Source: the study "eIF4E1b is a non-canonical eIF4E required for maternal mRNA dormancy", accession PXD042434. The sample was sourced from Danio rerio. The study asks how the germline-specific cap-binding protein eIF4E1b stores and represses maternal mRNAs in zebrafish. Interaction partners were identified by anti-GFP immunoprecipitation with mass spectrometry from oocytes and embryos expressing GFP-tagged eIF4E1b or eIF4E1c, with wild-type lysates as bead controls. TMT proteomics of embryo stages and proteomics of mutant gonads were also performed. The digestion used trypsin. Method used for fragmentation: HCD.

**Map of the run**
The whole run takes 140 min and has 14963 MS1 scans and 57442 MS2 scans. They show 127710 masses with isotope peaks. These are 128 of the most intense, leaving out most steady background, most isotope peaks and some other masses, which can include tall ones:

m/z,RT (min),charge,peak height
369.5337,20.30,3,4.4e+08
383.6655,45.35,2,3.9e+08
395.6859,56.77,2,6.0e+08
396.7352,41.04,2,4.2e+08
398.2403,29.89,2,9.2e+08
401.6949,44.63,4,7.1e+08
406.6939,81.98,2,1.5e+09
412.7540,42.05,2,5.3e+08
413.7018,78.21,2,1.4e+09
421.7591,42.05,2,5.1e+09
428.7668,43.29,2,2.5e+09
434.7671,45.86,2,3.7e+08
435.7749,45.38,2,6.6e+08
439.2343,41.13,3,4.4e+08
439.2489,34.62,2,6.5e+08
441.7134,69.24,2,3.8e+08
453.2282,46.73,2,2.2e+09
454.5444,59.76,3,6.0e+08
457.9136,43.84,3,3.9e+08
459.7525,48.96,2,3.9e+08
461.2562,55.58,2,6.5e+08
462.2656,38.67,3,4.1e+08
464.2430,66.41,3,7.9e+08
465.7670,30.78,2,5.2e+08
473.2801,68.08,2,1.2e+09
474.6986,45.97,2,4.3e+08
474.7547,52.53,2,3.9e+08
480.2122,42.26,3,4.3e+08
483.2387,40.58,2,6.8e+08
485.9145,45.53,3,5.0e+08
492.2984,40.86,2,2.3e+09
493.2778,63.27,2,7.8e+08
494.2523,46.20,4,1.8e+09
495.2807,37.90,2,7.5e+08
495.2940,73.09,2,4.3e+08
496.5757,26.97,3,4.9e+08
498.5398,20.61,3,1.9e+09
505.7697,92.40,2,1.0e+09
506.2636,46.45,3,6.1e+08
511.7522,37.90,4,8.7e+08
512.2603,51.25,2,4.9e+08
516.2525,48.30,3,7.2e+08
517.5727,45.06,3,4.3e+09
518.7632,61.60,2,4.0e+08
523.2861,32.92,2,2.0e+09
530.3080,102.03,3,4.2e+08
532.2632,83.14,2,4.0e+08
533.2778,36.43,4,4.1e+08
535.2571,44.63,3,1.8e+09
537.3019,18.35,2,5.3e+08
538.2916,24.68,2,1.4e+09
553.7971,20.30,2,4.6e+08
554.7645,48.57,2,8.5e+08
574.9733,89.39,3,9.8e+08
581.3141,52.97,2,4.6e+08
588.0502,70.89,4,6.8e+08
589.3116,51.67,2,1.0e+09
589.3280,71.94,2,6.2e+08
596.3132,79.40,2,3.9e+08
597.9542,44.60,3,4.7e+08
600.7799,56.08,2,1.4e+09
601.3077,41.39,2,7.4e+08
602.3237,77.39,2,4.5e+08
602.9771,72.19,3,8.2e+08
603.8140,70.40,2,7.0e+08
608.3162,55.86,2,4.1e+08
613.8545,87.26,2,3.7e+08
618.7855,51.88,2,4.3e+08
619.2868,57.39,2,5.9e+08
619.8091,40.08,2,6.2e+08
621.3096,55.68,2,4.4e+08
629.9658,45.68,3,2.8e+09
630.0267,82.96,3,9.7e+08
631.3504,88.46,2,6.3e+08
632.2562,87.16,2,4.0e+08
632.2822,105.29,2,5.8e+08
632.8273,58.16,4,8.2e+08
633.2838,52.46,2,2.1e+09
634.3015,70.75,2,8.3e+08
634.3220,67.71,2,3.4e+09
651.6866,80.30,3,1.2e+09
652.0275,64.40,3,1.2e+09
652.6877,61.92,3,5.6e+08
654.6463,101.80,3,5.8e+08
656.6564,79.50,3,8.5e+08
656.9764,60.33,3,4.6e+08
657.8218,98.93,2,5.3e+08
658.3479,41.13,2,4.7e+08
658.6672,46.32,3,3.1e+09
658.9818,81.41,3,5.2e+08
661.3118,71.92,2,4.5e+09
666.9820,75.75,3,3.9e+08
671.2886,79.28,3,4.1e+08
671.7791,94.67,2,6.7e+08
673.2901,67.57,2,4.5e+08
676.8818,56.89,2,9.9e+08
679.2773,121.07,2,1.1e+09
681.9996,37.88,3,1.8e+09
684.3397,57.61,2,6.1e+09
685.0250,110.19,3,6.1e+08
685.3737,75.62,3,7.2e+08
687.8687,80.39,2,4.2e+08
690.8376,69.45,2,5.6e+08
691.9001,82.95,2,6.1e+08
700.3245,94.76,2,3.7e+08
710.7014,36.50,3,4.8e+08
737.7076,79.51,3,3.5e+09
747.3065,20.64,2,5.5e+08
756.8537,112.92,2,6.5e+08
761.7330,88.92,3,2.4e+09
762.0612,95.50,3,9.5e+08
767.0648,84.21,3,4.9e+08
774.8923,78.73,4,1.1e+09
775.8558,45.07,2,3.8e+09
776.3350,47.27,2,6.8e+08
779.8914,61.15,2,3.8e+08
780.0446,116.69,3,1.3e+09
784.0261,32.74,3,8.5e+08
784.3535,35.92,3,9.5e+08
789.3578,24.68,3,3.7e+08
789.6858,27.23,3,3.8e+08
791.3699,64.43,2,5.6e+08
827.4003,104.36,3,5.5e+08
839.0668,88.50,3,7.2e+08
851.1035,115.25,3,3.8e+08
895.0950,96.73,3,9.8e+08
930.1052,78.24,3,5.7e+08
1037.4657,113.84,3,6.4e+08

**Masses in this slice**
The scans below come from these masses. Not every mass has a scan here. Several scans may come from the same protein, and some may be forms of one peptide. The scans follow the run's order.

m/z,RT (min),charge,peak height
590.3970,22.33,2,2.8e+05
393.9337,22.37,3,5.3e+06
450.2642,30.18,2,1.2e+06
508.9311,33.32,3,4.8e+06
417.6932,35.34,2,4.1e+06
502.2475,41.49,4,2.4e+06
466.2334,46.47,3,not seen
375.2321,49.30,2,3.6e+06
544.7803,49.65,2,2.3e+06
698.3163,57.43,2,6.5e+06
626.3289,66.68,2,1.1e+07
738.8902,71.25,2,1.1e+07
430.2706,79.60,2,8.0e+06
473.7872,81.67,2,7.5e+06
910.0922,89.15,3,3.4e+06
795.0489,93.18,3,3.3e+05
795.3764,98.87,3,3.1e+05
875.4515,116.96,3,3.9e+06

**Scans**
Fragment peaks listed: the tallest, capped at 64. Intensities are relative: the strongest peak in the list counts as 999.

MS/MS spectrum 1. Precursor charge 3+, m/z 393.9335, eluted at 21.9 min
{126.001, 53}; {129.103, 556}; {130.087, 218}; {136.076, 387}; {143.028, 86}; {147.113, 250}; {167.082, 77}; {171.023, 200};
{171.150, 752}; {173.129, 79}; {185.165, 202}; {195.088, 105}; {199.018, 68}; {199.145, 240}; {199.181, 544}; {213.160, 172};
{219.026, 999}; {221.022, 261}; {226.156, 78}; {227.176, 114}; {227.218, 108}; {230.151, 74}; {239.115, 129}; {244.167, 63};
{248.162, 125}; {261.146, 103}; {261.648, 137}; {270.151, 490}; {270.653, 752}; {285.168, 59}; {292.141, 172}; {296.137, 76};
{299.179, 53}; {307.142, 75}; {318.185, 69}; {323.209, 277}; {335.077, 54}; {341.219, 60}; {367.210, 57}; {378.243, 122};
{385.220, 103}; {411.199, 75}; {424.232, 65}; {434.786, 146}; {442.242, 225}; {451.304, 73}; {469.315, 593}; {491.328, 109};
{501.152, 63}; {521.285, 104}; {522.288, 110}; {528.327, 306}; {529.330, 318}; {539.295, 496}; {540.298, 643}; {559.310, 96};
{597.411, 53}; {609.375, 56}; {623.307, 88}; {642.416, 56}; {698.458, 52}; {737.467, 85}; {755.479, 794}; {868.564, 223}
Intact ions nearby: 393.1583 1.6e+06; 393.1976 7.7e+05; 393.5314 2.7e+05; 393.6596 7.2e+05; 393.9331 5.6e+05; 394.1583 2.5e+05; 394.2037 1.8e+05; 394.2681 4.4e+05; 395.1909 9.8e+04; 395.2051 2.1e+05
Top candidate: VVLIGTKPPKK, probability 99%
Source protein: La ribonucleoprotein 6, translational regulator a (larp6a, Q6PHD4)
Assignments:
147.113: y1
469.315: y4
597.411: y5
698.458: y6
755.479: y7
378.243: y7++
868.564: y8
434.786: y8++
491.328: y9++
199.145: b2
129.103: y1-H2O
130.087: y1-NH3
451.304: y4-H2O
341.219: y6-NH3++
737.467: y7-H2O
171.150: a2
323.209: internal KPP

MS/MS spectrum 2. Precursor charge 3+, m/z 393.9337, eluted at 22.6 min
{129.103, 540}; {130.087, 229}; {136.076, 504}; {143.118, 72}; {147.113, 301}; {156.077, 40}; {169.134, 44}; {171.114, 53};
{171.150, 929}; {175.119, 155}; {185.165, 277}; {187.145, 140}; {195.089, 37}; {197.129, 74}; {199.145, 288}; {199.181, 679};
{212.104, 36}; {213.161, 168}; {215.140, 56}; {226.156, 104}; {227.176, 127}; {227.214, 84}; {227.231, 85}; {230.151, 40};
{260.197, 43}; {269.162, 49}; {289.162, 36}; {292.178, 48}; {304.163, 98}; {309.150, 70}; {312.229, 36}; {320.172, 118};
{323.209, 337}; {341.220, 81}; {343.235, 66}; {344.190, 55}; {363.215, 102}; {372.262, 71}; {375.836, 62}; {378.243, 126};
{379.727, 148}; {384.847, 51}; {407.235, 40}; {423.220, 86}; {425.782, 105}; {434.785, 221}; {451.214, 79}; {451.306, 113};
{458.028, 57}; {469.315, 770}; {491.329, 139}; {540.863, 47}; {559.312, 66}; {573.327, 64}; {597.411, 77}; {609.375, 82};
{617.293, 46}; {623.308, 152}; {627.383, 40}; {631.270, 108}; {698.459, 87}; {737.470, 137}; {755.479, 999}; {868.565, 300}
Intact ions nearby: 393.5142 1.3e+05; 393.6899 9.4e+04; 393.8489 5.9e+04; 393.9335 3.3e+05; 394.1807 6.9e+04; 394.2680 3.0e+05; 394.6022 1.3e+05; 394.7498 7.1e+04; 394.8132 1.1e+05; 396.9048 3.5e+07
The same precursor as scan 1. The peaks in common include that scan's y4, y5, y6, y7, y7++, y8, y8++ and y9++.
Top candidate: VVLIGTKPPKK, probability 99%
Source protein: La ribonucleoprotein 6, translational regulator a (larp6a, Q6PHD4)
Assignments:
147.113: y1
372.262: y3
469.315: y4
597.411: y5
698.459: y6
755.479: y7
378.243: y7++
868.565: y8
434.785: y8++
491.329: y9++
540.863: y10++
199.145: b2
312.229: b3
129.103: y1-H2O
130.087: y1-NH3
451.306: y4-H2O
341.220: y6-NH3++
737.470: y7-H2O
425.782: y8-H2O++
171.150: a2
143.118: internal IG-CO
171.114: internal IG
185.165: internal VL-CO
199.181: internal LI-CO
213.161: internal VL
226.156: internal KP
227.176: internal LI
230.151: internal TK
323.209: internal KPP

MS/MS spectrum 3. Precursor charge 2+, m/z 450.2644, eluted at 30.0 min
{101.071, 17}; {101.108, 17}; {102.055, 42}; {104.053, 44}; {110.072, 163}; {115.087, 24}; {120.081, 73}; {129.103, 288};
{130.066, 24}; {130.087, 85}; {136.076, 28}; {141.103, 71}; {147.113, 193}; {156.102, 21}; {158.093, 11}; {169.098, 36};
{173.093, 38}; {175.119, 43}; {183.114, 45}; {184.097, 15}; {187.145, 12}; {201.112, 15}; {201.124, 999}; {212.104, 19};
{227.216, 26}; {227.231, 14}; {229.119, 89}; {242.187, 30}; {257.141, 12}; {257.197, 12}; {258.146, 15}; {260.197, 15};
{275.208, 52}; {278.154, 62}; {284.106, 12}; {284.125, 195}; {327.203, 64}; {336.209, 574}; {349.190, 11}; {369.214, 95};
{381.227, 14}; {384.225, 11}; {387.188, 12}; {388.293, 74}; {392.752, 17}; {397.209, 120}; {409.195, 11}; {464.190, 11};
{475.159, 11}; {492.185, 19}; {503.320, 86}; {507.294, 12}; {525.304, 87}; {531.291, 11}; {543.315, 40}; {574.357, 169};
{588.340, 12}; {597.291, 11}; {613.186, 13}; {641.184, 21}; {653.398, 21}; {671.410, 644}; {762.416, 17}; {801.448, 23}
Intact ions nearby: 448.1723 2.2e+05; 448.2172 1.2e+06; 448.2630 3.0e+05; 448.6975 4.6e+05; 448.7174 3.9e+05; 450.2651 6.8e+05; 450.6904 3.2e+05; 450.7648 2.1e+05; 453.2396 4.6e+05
Top candidate: DLPADLKK, probability 99%
Source protein: La ribonucleoprotein 6, translational regulator a (larp6a, Q6PHD4)
Assignments:
147.113: y1
275.208: y2
388.293: y3
503.320: y4
574.357: y5
671.410: y6
336.209: y6++
392.752: y7++
229.119: b2
397.209: b4
129.103: y1-H2O
130.087: y1-NH3
257.197: y2-H2O
653.398: y6-H2O
327.203: y6-H2O++
201.124: a2
369.214: a4
141.103: internal PA-CO
169.098: internal PA
242.187: internal LK
284.125: internal PAD
525.304: internal PADLK
101.108: K immonium

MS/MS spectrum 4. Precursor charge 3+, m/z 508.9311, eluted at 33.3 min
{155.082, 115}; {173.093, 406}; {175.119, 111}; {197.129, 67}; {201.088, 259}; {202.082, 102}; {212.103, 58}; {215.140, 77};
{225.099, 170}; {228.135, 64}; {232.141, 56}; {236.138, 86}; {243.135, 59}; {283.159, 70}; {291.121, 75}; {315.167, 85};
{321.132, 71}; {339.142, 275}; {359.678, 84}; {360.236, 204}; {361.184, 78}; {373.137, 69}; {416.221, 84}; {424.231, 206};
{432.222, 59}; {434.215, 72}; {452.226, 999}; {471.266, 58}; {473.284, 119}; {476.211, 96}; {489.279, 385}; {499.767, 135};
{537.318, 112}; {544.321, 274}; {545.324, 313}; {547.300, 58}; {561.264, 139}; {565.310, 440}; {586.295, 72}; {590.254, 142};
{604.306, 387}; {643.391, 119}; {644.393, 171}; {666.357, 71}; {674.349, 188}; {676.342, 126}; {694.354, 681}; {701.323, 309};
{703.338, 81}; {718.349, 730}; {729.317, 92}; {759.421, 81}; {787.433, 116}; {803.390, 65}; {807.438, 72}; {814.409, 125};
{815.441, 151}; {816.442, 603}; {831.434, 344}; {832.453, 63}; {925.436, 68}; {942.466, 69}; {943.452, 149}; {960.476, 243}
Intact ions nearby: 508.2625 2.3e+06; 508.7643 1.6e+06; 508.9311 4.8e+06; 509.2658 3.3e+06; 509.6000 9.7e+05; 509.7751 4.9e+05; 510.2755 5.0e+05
Top candidate: HSNLLELNDEGRK, probability 99%
Source protein: La ribonucleoprotein 6, translational regulator a (larp6a, Q6PHD4)
Assignments:
360.236: y3
489.279: y4
604.306: y5
718.349: y6
359.678: y6++
831.434: y7
416.221: y7++
960.476: y8
225.099: b2
339.142: b3
452.226: b4
565.310: b5
283.159: b5++
694.354: b6
807.438: b7
471.266: y4-H2O
236.138: y4-H2O++
586.295: y5-H2O
701.323: y6-NH3
814.409: y7-NH3
942.466: y8-H2O
943.452: y8-NH3
321.132: b3-H2O
434.215: b4-H2O
547.300: b5-H2O
676.342: b6-H2O
424.231: a4
537.318: a5
666.357: a6
202.082: internal SN
215.140: internal LE-CO
228.135: internal NL
243.135: internal LE
315.167: internal SNL
Probable second peptide in the scan: AEGDVAALNR/2 at m/z 508.26, with y1 175.119, b2 201.088, b4 373.137, y4 473.284, y5 544.321, y6 643.391, y8 815.441

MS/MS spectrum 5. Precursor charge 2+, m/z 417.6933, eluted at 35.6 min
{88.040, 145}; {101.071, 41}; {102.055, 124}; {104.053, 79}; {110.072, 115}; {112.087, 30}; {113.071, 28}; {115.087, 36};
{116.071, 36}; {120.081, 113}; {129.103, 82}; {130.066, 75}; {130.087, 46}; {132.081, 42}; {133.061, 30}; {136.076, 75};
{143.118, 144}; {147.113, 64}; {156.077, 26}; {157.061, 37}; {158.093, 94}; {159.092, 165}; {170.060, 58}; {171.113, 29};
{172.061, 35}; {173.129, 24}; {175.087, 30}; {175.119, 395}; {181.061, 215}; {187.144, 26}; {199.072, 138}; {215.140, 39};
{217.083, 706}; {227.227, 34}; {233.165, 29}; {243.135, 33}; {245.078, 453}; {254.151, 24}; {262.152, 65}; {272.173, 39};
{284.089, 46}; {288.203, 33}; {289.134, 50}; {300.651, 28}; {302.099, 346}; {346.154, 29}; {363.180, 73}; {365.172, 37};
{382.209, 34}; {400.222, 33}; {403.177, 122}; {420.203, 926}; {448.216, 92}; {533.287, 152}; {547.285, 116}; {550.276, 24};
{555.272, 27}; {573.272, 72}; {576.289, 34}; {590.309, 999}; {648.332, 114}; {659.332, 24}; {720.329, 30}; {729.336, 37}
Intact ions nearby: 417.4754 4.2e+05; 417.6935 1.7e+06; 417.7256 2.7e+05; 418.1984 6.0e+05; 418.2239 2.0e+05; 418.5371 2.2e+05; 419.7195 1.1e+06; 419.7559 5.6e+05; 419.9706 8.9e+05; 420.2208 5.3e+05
Top candidate: DEGIGGMR, probability 99%
Source protein: La ribonucleoprotein 6, translational regulator a (larp6a, Q6PHD4)
Assignments:
175.119: y1
363.180: y3
420.203: y4
533.287: y5
590.309: y6
245.078: b2
302.099: b3
158.093: y1-NH3
289.134: y2-NH3
346.154: y3-NH3
403.177: y4-NH3
284.089: b3-H2O
88.040: a1
217.083: a2
143.118: internal GI-CO
171.113: internal GI
102.055: E immonium
104.053: M immonium
112.087: R-NH3 immonium

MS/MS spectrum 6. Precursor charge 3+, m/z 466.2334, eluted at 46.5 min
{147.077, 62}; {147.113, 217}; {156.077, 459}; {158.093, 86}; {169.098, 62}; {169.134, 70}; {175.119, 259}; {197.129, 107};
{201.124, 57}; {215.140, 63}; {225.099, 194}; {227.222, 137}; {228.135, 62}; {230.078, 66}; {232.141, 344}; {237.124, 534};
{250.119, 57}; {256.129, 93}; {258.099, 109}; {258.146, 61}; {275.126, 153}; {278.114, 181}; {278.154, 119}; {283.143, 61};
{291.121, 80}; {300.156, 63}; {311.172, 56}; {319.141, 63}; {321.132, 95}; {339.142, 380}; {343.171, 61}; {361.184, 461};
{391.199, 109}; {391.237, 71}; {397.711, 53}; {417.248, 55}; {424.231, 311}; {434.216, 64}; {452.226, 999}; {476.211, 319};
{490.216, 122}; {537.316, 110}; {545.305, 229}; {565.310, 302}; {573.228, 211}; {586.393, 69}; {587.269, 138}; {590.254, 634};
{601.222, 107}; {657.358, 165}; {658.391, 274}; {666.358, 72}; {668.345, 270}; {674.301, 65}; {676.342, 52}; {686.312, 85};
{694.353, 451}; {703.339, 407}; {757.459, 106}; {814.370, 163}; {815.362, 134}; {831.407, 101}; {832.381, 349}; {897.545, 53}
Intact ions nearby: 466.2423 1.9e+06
Against scan 4, this peptide measures about 128.09 Da lighter. Shared peaks include scan 4's b2, b3, b4, b5 and b6. Moved by the same mass: scan 4's y3 to 232.141 (y2 here), y4 to 361.184 (y3 here), y5 to 476.211 (y4 here), y6 to 590.254 (y5 here), y7 to 703.339 (y6 here).
Top candidate: HSNLLELNDEGR, probability 99%
Source protein: La ribonucleoprotein 6, translational regulator a (larp6a, Q6PHD4)
Assignments:
175.119: y1
232.141: y2
361.184: y3
476.211: y4
590.254: y5
703.339: y6
832.381: y7
225.099: b2
339.142: b3
452.226: b4
565.310: b5
694.353: b6
158.093: y1-NH3
343.171: y3-H2O
573.228: y5-NH3
686.312: y6-NH3
814.370: y7-H2O
815.362: y7-NH3
321.132: b3-H2O
434.216: b4-H2O
676.342: b6-H2O
424.231: a4
537.316: a5
666.358: a6
228.135: internal NL
230.078: internal ND

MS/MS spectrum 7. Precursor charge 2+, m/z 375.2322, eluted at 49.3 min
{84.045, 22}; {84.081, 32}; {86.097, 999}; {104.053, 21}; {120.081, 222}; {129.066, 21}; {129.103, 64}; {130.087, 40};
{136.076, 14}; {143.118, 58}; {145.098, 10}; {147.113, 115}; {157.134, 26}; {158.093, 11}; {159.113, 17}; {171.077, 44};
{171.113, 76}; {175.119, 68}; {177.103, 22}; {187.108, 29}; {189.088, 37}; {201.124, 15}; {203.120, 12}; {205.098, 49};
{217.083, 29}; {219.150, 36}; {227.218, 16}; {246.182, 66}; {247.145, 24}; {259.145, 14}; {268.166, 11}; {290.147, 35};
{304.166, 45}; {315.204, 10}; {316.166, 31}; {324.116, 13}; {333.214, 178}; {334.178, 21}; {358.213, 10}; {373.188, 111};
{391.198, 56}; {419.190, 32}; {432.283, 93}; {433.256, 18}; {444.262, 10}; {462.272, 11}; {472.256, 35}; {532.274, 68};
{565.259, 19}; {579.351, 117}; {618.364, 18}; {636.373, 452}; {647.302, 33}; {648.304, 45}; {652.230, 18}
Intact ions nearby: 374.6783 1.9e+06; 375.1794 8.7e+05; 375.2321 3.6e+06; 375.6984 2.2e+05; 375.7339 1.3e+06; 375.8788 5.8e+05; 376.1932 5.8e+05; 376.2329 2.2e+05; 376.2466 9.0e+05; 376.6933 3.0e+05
Top candidate: LGFVSVK, probability 99%
Source protein: La ribonucleoprotein 6, translational regulator a (larp6a, Q6PHD4)
Assignments:
147.113: y1
246.182: y2
333.214: y3
432.283: y4
579.351: y5
636.373: y6
171.113: b2
129.103: y1-H2O
130.087: y1-NH3
315.204: y3-H2O
618.364: y6-H2O
143.118: a2
159.113: internal VS-CO
177.103: internal GF-CO
187.108: internal VS
205.098: internal GF
219.150: internal FV-CO
247.145: internal FV
304.166: internal GFV
316.166: internal FVS-H2O
334.178: internal FVS
391.198: internal GFVS
84.081: K-NH3 immonium
86.097: L/I immonium
120.081: F immonium

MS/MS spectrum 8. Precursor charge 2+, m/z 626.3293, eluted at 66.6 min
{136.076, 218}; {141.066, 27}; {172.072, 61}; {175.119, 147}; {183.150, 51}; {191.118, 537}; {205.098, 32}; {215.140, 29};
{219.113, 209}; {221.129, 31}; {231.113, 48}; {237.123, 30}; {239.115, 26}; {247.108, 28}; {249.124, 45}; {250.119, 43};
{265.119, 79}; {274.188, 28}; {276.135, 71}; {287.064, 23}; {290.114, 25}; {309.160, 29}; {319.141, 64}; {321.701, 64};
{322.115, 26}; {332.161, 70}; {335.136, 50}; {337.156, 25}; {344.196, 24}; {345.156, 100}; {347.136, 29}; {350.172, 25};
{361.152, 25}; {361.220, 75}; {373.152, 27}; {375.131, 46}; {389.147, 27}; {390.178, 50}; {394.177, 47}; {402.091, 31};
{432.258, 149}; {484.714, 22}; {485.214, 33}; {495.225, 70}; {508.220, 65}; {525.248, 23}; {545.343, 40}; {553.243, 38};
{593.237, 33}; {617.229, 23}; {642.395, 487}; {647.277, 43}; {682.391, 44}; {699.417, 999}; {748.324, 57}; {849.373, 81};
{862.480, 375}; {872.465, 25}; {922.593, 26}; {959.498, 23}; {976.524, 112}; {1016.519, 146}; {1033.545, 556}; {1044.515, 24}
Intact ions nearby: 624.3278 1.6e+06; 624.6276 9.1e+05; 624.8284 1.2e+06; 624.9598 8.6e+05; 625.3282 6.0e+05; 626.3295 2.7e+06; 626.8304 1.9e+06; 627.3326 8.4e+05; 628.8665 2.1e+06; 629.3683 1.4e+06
Top candidate: AFGNYGPIASVR, probability 99%
Source protein: La ribonucleoprotein 6, translational regulator a (larp6a, Q6PHD4)
Assignments:
175.119: y1
274.188: y2
361.220: y3
432.258: y4
545.343: y5
642.395: y6
321.701: y6++
699.417: y7
862.480: y8
976.524: y9
1033.545: y10
219.113: b2
276.135: b3
390.178: b4
553.243: b5
344.196: y3-NH3
682.391: y7-NH3
959.498: y9-NH3
1016.519: y10-NH3
373.152: b4-NH3
593.237: b6-NH3
191.118: a2
525.248: a5
172.072: internal GN
205.098: internal FG
319.141: internal FGN
335.136: internal GNY
136.076: Y immonium

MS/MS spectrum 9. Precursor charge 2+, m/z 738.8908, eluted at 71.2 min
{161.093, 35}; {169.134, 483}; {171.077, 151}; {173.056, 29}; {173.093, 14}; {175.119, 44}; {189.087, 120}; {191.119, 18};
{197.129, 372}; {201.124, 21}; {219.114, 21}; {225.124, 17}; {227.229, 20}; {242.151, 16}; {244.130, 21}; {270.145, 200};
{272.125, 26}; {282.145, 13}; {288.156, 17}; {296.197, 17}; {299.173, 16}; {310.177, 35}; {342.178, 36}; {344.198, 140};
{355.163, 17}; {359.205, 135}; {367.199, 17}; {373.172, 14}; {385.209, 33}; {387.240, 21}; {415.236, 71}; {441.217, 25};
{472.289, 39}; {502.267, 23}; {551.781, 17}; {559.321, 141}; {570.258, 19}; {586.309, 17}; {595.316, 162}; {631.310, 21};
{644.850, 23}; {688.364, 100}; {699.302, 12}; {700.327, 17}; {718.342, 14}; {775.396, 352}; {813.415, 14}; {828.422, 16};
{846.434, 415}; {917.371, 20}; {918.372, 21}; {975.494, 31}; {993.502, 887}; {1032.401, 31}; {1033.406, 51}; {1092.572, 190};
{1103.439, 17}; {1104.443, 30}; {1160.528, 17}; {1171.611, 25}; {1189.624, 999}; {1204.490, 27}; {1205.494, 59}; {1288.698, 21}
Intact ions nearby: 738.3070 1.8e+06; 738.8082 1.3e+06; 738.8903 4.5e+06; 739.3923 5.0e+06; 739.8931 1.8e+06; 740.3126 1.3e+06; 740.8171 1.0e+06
Top candidate: STVPVFASESLPSR, probability 99%
Source protein: La ribonucleoprotein 6, translational regulator a (larp6a, Q6PHD4)
Assignments:
175.119: y1
359.205: y3
472.289: y4
559.321: y5
688.364: y6
775.396: y7
846.434: y8
993.502: y9
1092.572: y10
1189.624: y11
595.316: y11++
1288.698: y12
644.850: y12++
189.087: b2
288.156: b3
385.209: b4
342.178: y3-NH3
828.422: y8-H2O
975.494: y9-H2O
1171.611: y11-H2O
586.309: y11-H2O++
171.077: b2-H2O
270.145: b3-H2O
367.199: b4-H2O
161.093: a2
169.134: internal VP-CO
191.119: internal FA-CO
197.129: internal VP
201.124: internal TV
219.114: internal FA
296.197: internal VPV
344.198: internal PVF
415.236: internal PVFA
502.267: internal PVFAS
631.310: internal PVFASE

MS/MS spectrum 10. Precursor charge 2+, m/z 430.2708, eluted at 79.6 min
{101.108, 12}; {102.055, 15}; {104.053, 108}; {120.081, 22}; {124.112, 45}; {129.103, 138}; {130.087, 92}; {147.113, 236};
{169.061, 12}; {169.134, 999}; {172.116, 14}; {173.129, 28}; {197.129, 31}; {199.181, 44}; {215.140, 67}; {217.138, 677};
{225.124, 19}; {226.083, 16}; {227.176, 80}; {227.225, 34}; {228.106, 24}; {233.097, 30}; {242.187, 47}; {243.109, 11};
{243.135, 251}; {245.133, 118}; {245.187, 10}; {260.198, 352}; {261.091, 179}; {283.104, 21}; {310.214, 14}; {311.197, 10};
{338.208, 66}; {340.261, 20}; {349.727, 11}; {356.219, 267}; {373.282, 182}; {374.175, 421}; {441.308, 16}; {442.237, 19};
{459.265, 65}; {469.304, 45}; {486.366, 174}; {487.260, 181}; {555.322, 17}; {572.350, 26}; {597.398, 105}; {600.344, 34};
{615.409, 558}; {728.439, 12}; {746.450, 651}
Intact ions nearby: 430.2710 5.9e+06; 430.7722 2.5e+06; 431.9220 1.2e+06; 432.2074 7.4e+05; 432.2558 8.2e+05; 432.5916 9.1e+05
Top candidate: LMELLLK, probability 99%
Source protein: La ribonucleoprotein 6, translational regulator a (larp6a, Q6PHD4)
Assignments:
147.113: y1
260.198: y2
373.282: y3
486.366: y4
615.409: y5
746.450: y6
245.133: b2
374.175: b3
487.260: b4
600.344: b5
129.103: y1-H2O
130.087: y1-NH3
242.187: y2-H2O
597.398: y5-H2O
728.439: y6-H2O
217.138: a2
459.265: a4
572.350: a5
199.181: internal LL-CO
215.140: internal EL-CO
225.124: internal EL-H2O
227.176: internal LL
233.097: internal ME-CO
243.135: internal EL
261.091: internal ME
338.208: internal ELL-H2O
340.261: internal LLL
356.219: internal ELL
469.304: internal ELLL
101.108: K immonium
102.055: E immonium
104.053: M immonium

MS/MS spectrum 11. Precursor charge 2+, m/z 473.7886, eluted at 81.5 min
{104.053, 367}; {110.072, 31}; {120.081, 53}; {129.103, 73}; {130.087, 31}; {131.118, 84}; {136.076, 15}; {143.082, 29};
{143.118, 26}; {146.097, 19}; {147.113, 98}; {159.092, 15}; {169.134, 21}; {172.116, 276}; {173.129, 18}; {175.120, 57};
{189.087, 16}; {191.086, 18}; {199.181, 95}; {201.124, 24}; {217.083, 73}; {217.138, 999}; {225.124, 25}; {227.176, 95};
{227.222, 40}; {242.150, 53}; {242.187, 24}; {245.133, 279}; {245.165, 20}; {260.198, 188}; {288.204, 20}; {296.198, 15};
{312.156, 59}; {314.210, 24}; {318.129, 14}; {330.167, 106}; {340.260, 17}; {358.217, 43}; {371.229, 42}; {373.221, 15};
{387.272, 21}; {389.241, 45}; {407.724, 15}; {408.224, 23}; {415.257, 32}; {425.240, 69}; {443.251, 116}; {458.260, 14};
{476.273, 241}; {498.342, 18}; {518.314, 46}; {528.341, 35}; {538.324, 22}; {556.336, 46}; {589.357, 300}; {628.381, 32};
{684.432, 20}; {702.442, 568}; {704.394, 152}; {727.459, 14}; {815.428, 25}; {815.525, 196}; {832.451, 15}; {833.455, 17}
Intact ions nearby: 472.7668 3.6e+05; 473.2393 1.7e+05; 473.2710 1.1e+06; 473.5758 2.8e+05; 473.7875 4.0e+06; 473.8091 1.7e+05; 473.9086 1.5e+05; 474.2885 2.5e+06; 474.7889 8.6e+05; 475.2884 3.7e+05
Top candidate: MLLLSELK, probability 99%
Source protein: La ribonucleoprotein 6, translational regulator a (larp6a, Q6PHD4)
Assignments:
147.113: y1
260.198: y2
389.241: y3
476.273: y4
589.357: y5
702.442: y6
815.525: y7
245.133: b2
358.217: b3
129.103: y1-H2O
130.087: y1-NH3
242.187: y2-H2O
371.229: y3-H2O
458.260: y4-H2O
684.432: y6-H2O
217.138: a2
173.129: internal LS-CO
189.087: internal SE-CO
199.181: internal LL-CO
201.124: internal LS
217.083: internal SE
227.176: internal LL
296.198: internal LLS-H2O
312.156: internal LSE-H2O
314.210: internal LLS
330.167: internal LSE
340.260: internal LLL
443.251: internal LLSE
104.053: M immonium

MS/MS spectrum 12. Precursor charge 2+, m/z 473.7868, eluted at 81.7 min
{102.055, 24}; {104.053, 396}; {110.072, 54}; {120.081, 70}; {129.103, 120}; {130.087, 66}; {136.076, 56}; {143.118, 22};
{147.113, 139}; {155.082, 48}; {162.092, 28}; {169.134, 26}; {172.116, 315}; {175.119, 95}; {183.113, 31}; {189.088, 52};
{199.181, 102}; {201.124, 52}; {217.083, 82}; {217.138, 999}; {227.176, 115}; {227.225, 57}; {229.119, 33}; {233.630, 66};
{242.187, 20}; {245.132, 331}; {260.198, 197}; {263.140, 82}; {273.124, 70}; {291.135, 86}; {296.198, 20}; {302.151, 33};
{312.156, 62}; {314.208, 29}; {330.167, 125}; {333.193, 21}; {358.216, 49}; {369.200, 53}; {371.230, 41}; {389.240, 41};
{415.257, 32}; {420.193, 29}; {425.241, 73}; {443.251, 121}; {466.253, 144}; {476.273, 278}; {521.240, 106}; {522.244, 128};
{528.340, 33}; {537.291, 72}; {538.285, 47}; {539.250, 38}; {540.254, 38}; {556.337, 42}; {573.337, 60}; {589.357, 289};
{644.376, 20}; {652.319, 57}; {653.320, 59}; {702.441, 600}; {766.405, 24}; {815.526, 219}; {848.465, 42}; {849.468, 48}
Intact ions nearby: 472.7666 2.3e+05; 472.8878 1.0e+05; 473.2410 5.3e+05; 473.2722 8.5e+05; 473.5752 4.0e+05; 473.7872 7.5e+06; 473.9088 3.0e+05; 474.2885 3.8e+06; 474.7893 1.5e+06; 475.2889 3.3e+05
Same precursor as scan 11 and at about the same time. Recurring here: that scan's b3, y1, y2, y3, y4, y5, y6 and y7.
Top candidate: MLLLSELK, probability 99%
Source protein: La ribonucleoprotein 6, translational regulator a (larp6a, Q6PHD4)
Assignments:
147.113: y1
260.198: y2
389.240: y3
476.273: y4
589.357: y5
702.441: y6
815.526: y7
245.132: b2
358.216: b3
129.103: y1-H2O
130.087: y1-NH3
242.187: y2-H2O
371.230: y3-H2O
217.138: a2
183.113: internal LS-H2O
189.088: internal SE-CO
199.181: internal LL-CO
201.124: internal LS
217.083: internal SE
227.176: internal LL
296.198: internal LLS-H2O
312.156: internal LSE-H2O
314.208: internal LLS
330.167: internal LSE
443.251: internal LLSE
102.055: E immonium
104.053: M immonium

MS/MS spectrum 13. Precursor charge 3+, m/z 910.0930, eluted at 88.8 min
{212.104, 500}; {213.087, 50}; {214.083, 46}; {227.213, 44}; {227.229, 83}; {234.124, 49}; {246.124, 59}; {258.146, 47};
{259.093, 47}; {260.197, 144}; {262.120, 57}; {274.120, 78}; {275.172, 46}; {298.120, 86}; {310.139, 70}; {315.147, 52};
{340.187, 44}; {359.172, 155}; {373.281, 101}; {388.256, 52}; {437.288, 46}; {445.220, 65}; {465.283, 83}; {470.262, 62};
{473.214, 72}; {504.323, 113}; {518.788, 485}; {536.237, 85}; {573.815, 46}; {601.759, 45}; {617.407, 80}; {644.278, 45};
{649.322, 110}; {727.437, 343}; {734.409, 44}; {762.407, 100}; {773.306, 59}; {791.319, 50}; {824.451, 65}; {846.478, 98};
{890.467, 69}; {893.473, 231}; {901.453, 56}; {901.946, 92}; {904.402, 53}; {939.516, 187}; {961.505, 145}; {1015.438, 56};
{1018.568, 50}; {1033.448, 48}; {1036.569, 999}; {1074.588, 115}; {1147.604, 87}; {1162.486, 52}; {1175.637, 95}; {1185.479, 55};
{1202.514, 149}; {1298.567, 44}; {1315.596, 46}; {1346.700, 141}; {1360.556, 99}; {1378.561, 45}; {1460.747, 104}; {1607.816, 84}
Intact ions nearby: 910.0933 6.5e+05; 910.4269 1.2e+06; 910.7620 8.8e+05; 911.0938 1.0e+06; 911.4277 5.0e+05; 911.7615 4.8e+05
Top candidate: SSGAGTSGGELEEESWQPPDPELIQK, probability 90%
Source protein: La ribonucleoprotein 6, translational regulator a (larp6a, Q6PHD4)
Assignments:
275.172: y2
388.256: y3
727.437: y6
939.516: y8
470.262: y8++
1036.569: y9
518.788: y9++
791.319: b10
904.402: b11
1033.448: b12
1162.486: b13
1378.561: b15
258.146: y2-NH3
824.451: y7-H2O
1018.568: y9-H2O
1147.604: y10-NH3
573.815: y10-H2O++
214.083: b3-H2O
773.306: b10-H2O
1015.438: b12-H2O
1360.556: b15-H2O
213.087: internal PD
246.124: internal SW-CO
259.093: internal EE
274.120: internal SW
310.139: internal PPD
315.147: internal WQ
340.187: internal PEL
536.237: internal PPDPE
649.322: internal PPDPEL

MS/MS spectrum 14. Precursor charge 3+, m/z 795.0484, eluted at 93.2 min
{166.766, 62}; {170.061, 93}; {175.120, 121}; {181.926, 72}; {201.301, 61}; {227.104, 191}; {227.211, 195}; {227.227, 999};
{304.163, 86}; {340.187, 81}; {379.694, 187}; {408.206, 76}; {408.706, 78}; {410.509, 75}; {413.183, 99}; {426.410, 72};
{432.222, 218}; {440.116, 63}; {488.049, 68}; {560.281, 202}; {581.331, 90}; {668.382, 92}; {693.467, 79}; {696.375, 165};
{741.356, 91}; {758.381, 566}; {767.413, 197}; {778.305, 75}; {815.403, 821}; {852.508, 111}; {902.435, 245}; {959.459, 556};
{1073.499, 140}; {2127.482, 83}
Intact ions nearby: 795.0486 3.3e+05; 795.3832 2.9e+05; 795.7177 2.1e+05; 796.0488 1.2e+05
Top candidate: WPELGIALGGDSNNGSGPTQQER, probability 99%
Source protein: La ribonucleoprotein 6, translational regulator a (larp6a, Q6PHD4)
Assignments:
175.120: y1
304.163: y2
432.222: y3
560.281: y4
758.381: y6
379.694: y6++
815.403: y7
408.206: y7++
902.435: y8
959.459: y9
1073.499: y10
413.183: b3
696.375: b6
767.413: b7
741.356: y6-NH3
668.382: a6
227.104: internal PE
340.187: internal PEL
581.331: internal PELGIA
408.706: y7++ iso1

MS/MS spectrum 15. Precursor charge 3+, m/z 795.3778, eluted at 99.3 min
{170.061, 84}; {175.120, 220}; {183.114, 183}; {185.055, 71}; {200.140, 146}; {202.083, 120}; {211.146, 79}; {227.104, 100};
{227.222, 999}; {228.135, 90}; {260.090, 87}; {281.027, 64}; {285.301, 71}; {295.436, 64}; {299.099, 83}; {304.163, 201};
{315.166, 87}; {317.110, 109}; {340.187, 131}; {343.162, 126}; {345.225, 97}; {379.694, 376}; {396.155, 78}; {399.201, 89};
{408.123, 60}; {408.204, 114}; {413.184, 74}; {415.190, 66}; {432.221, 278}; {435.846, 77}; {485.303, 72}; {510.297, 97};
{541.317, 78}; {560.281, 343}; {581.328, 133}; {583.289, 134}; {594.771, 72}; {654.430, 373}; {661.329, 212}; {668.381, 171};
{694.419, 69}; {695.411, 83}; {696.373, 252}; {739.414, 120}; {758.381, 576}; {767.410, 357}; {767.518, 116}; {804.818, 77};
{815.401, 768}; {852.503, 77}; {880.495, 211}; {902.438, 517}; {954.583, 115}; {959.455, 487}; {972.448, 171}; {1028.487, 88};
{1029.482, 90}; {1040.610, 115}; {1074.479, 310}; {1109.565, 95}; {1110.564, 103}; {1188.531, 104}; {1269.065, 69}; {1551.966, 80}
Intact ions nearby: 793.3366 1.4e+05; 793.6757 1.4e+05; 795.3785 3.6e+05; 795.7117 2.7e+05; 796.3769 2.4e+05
Relative to scan 14, the neutral mass is about 0.99 Da heavier. The peaks in common include that scan's y3, y4, y6, y6++, y7, y7++, y8 and y9. Moved by the same mass: scan 14's y10 to 1074.479.
Top candidate: WPELGIALGGDSNN[Deamidated]GSGPTQQER, probability 90%
Source protein: La ribonucleoprotein 6, translational regulator a (larp6a, Q6PHD4)
Assignments:
175.120: y1
304.163: y2
432.221: y3
560.281: y4
661.329: y5
758.381: y6
379.694: y6++
815.401: y7
408.204: y7++
902.438: y8
959.455: y9
1074.479: y10
1188.531: y11
594.771: y11++
413.184: b3
583.289: b5
696.373: b6
767.410: b7
880.495: b8
1109.565: b11
415.190: y3-NH3
399.201: y7-H2O++
668.381: a6
739.414: a7
852.503: a8
202.083: internal SN
227.104: internal PE
228.135: internal LGG
260.090: internal GDS
299.099: internal DSN-H2O
317.110: internal DSN
340.187: internal PEL
343.162: internal LGGD
510.297: internal PELGI
581.328: internal PELGIA
1110.564: b11 iso1

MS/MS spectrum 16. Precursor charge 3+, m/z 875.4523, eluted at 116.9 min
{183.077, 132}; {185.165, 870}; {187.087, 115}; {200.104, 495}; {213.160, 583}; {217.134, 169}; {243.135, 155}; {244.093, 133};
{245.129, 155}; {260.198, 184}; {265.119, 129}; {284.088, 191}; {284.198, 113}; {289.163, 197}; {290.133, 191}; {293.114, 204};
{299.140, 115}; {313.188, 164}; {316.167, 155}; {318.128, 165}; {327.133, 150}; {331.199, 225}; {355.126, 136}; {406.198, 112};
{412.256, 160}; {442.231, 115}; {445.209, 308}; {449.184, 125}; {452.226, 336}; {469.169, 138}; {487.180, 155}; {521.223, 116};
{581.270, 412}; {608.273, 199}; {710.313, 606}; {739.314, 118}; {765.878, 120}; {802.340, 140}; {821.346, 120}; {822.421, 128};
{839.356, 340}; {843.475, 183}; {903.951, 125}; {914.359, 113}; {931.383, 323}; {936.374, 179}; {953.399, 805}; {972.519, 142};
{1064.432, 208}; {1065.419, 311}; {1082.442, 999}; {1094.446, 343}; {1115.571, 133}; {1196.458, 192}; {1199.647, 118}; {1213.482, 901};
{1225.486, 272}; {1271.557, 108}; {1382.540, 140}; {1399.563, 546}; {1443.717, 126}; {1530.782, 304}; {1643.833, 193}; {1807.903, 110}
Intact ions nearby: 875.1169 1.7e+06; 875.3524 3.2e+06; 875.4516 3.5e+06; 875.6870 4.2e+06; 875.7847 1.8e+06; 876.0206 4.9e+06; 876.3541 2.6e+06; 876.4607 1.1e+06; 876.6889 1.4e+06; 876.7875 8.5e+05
Top candidate: LVAQIEYYLSDENLEHDAFLLK with an M+1 precursor, probability 99%
Source protein: La ribonucleoprotein 6, translational regulator a (larp6a, Q6PHD4)
Assignments:
260.198: y2
843.475: y7
972.519: y8
1199.647: y10
1443.717: y12
765.878: y13++
1643.833: y14
822.421: y14++
903.951: y15++
213.160: b2
284.198: b3
412.256: b4
185.165: a2

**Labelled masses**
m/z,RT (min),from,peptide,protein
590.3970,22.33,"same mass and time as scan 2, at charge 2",VVLIGTKPPKK,larp6a
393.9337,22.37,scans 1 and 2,VVLIGTKPPKK,larp6a
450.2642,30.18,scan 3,DLPADLKK,larp6a
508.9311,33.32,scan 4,HSNLLELNDEGRK,larp6a
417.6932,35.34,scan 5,DEGIGGMR,larp6a
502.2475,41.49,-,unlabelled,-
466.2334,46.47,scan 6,HSNLLELNDEGR,larp6a
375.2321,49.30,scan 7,LGFVSVK,larp6a
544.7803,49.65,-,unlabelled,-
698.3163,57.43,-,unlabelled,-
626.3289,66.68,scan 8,AFGNYGPIASVR,larp6a
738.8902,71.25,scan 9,STVPVFASESLPSR,larp6a
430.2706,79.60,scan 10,LMELLLK,larp6a
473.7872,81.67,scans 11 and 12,MLLLSELK,larp6a
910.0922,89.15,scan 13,SSGAGTSGGELEEESWQPPDPELIQK,larp6a
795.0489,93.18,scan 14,WPELGIALGGDSNNGSGPTQQER,larp6a
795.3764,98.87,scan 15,WPELGIALGGDSNN[Deamidated]GSGPTQQER,larp6a
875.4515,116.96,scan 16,LVAQIEYYLSDENLEHDAFLLK with an M+1 precursor,larp6a

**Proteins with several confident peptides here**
- Scans 1, 2, 3, 4, 5, 6, 7, 8, 9, 10, 11, 12, 13, 14, 15 and 16: 13 peptides of La ribonucleoprotein 6, translational regulator a (larp6a, Q6PHD4). These scans cover residues 56-103, 110-116, 140-152, 157-178, 180-221, 228-235, 280-290 and 299-306 of its 485 residues.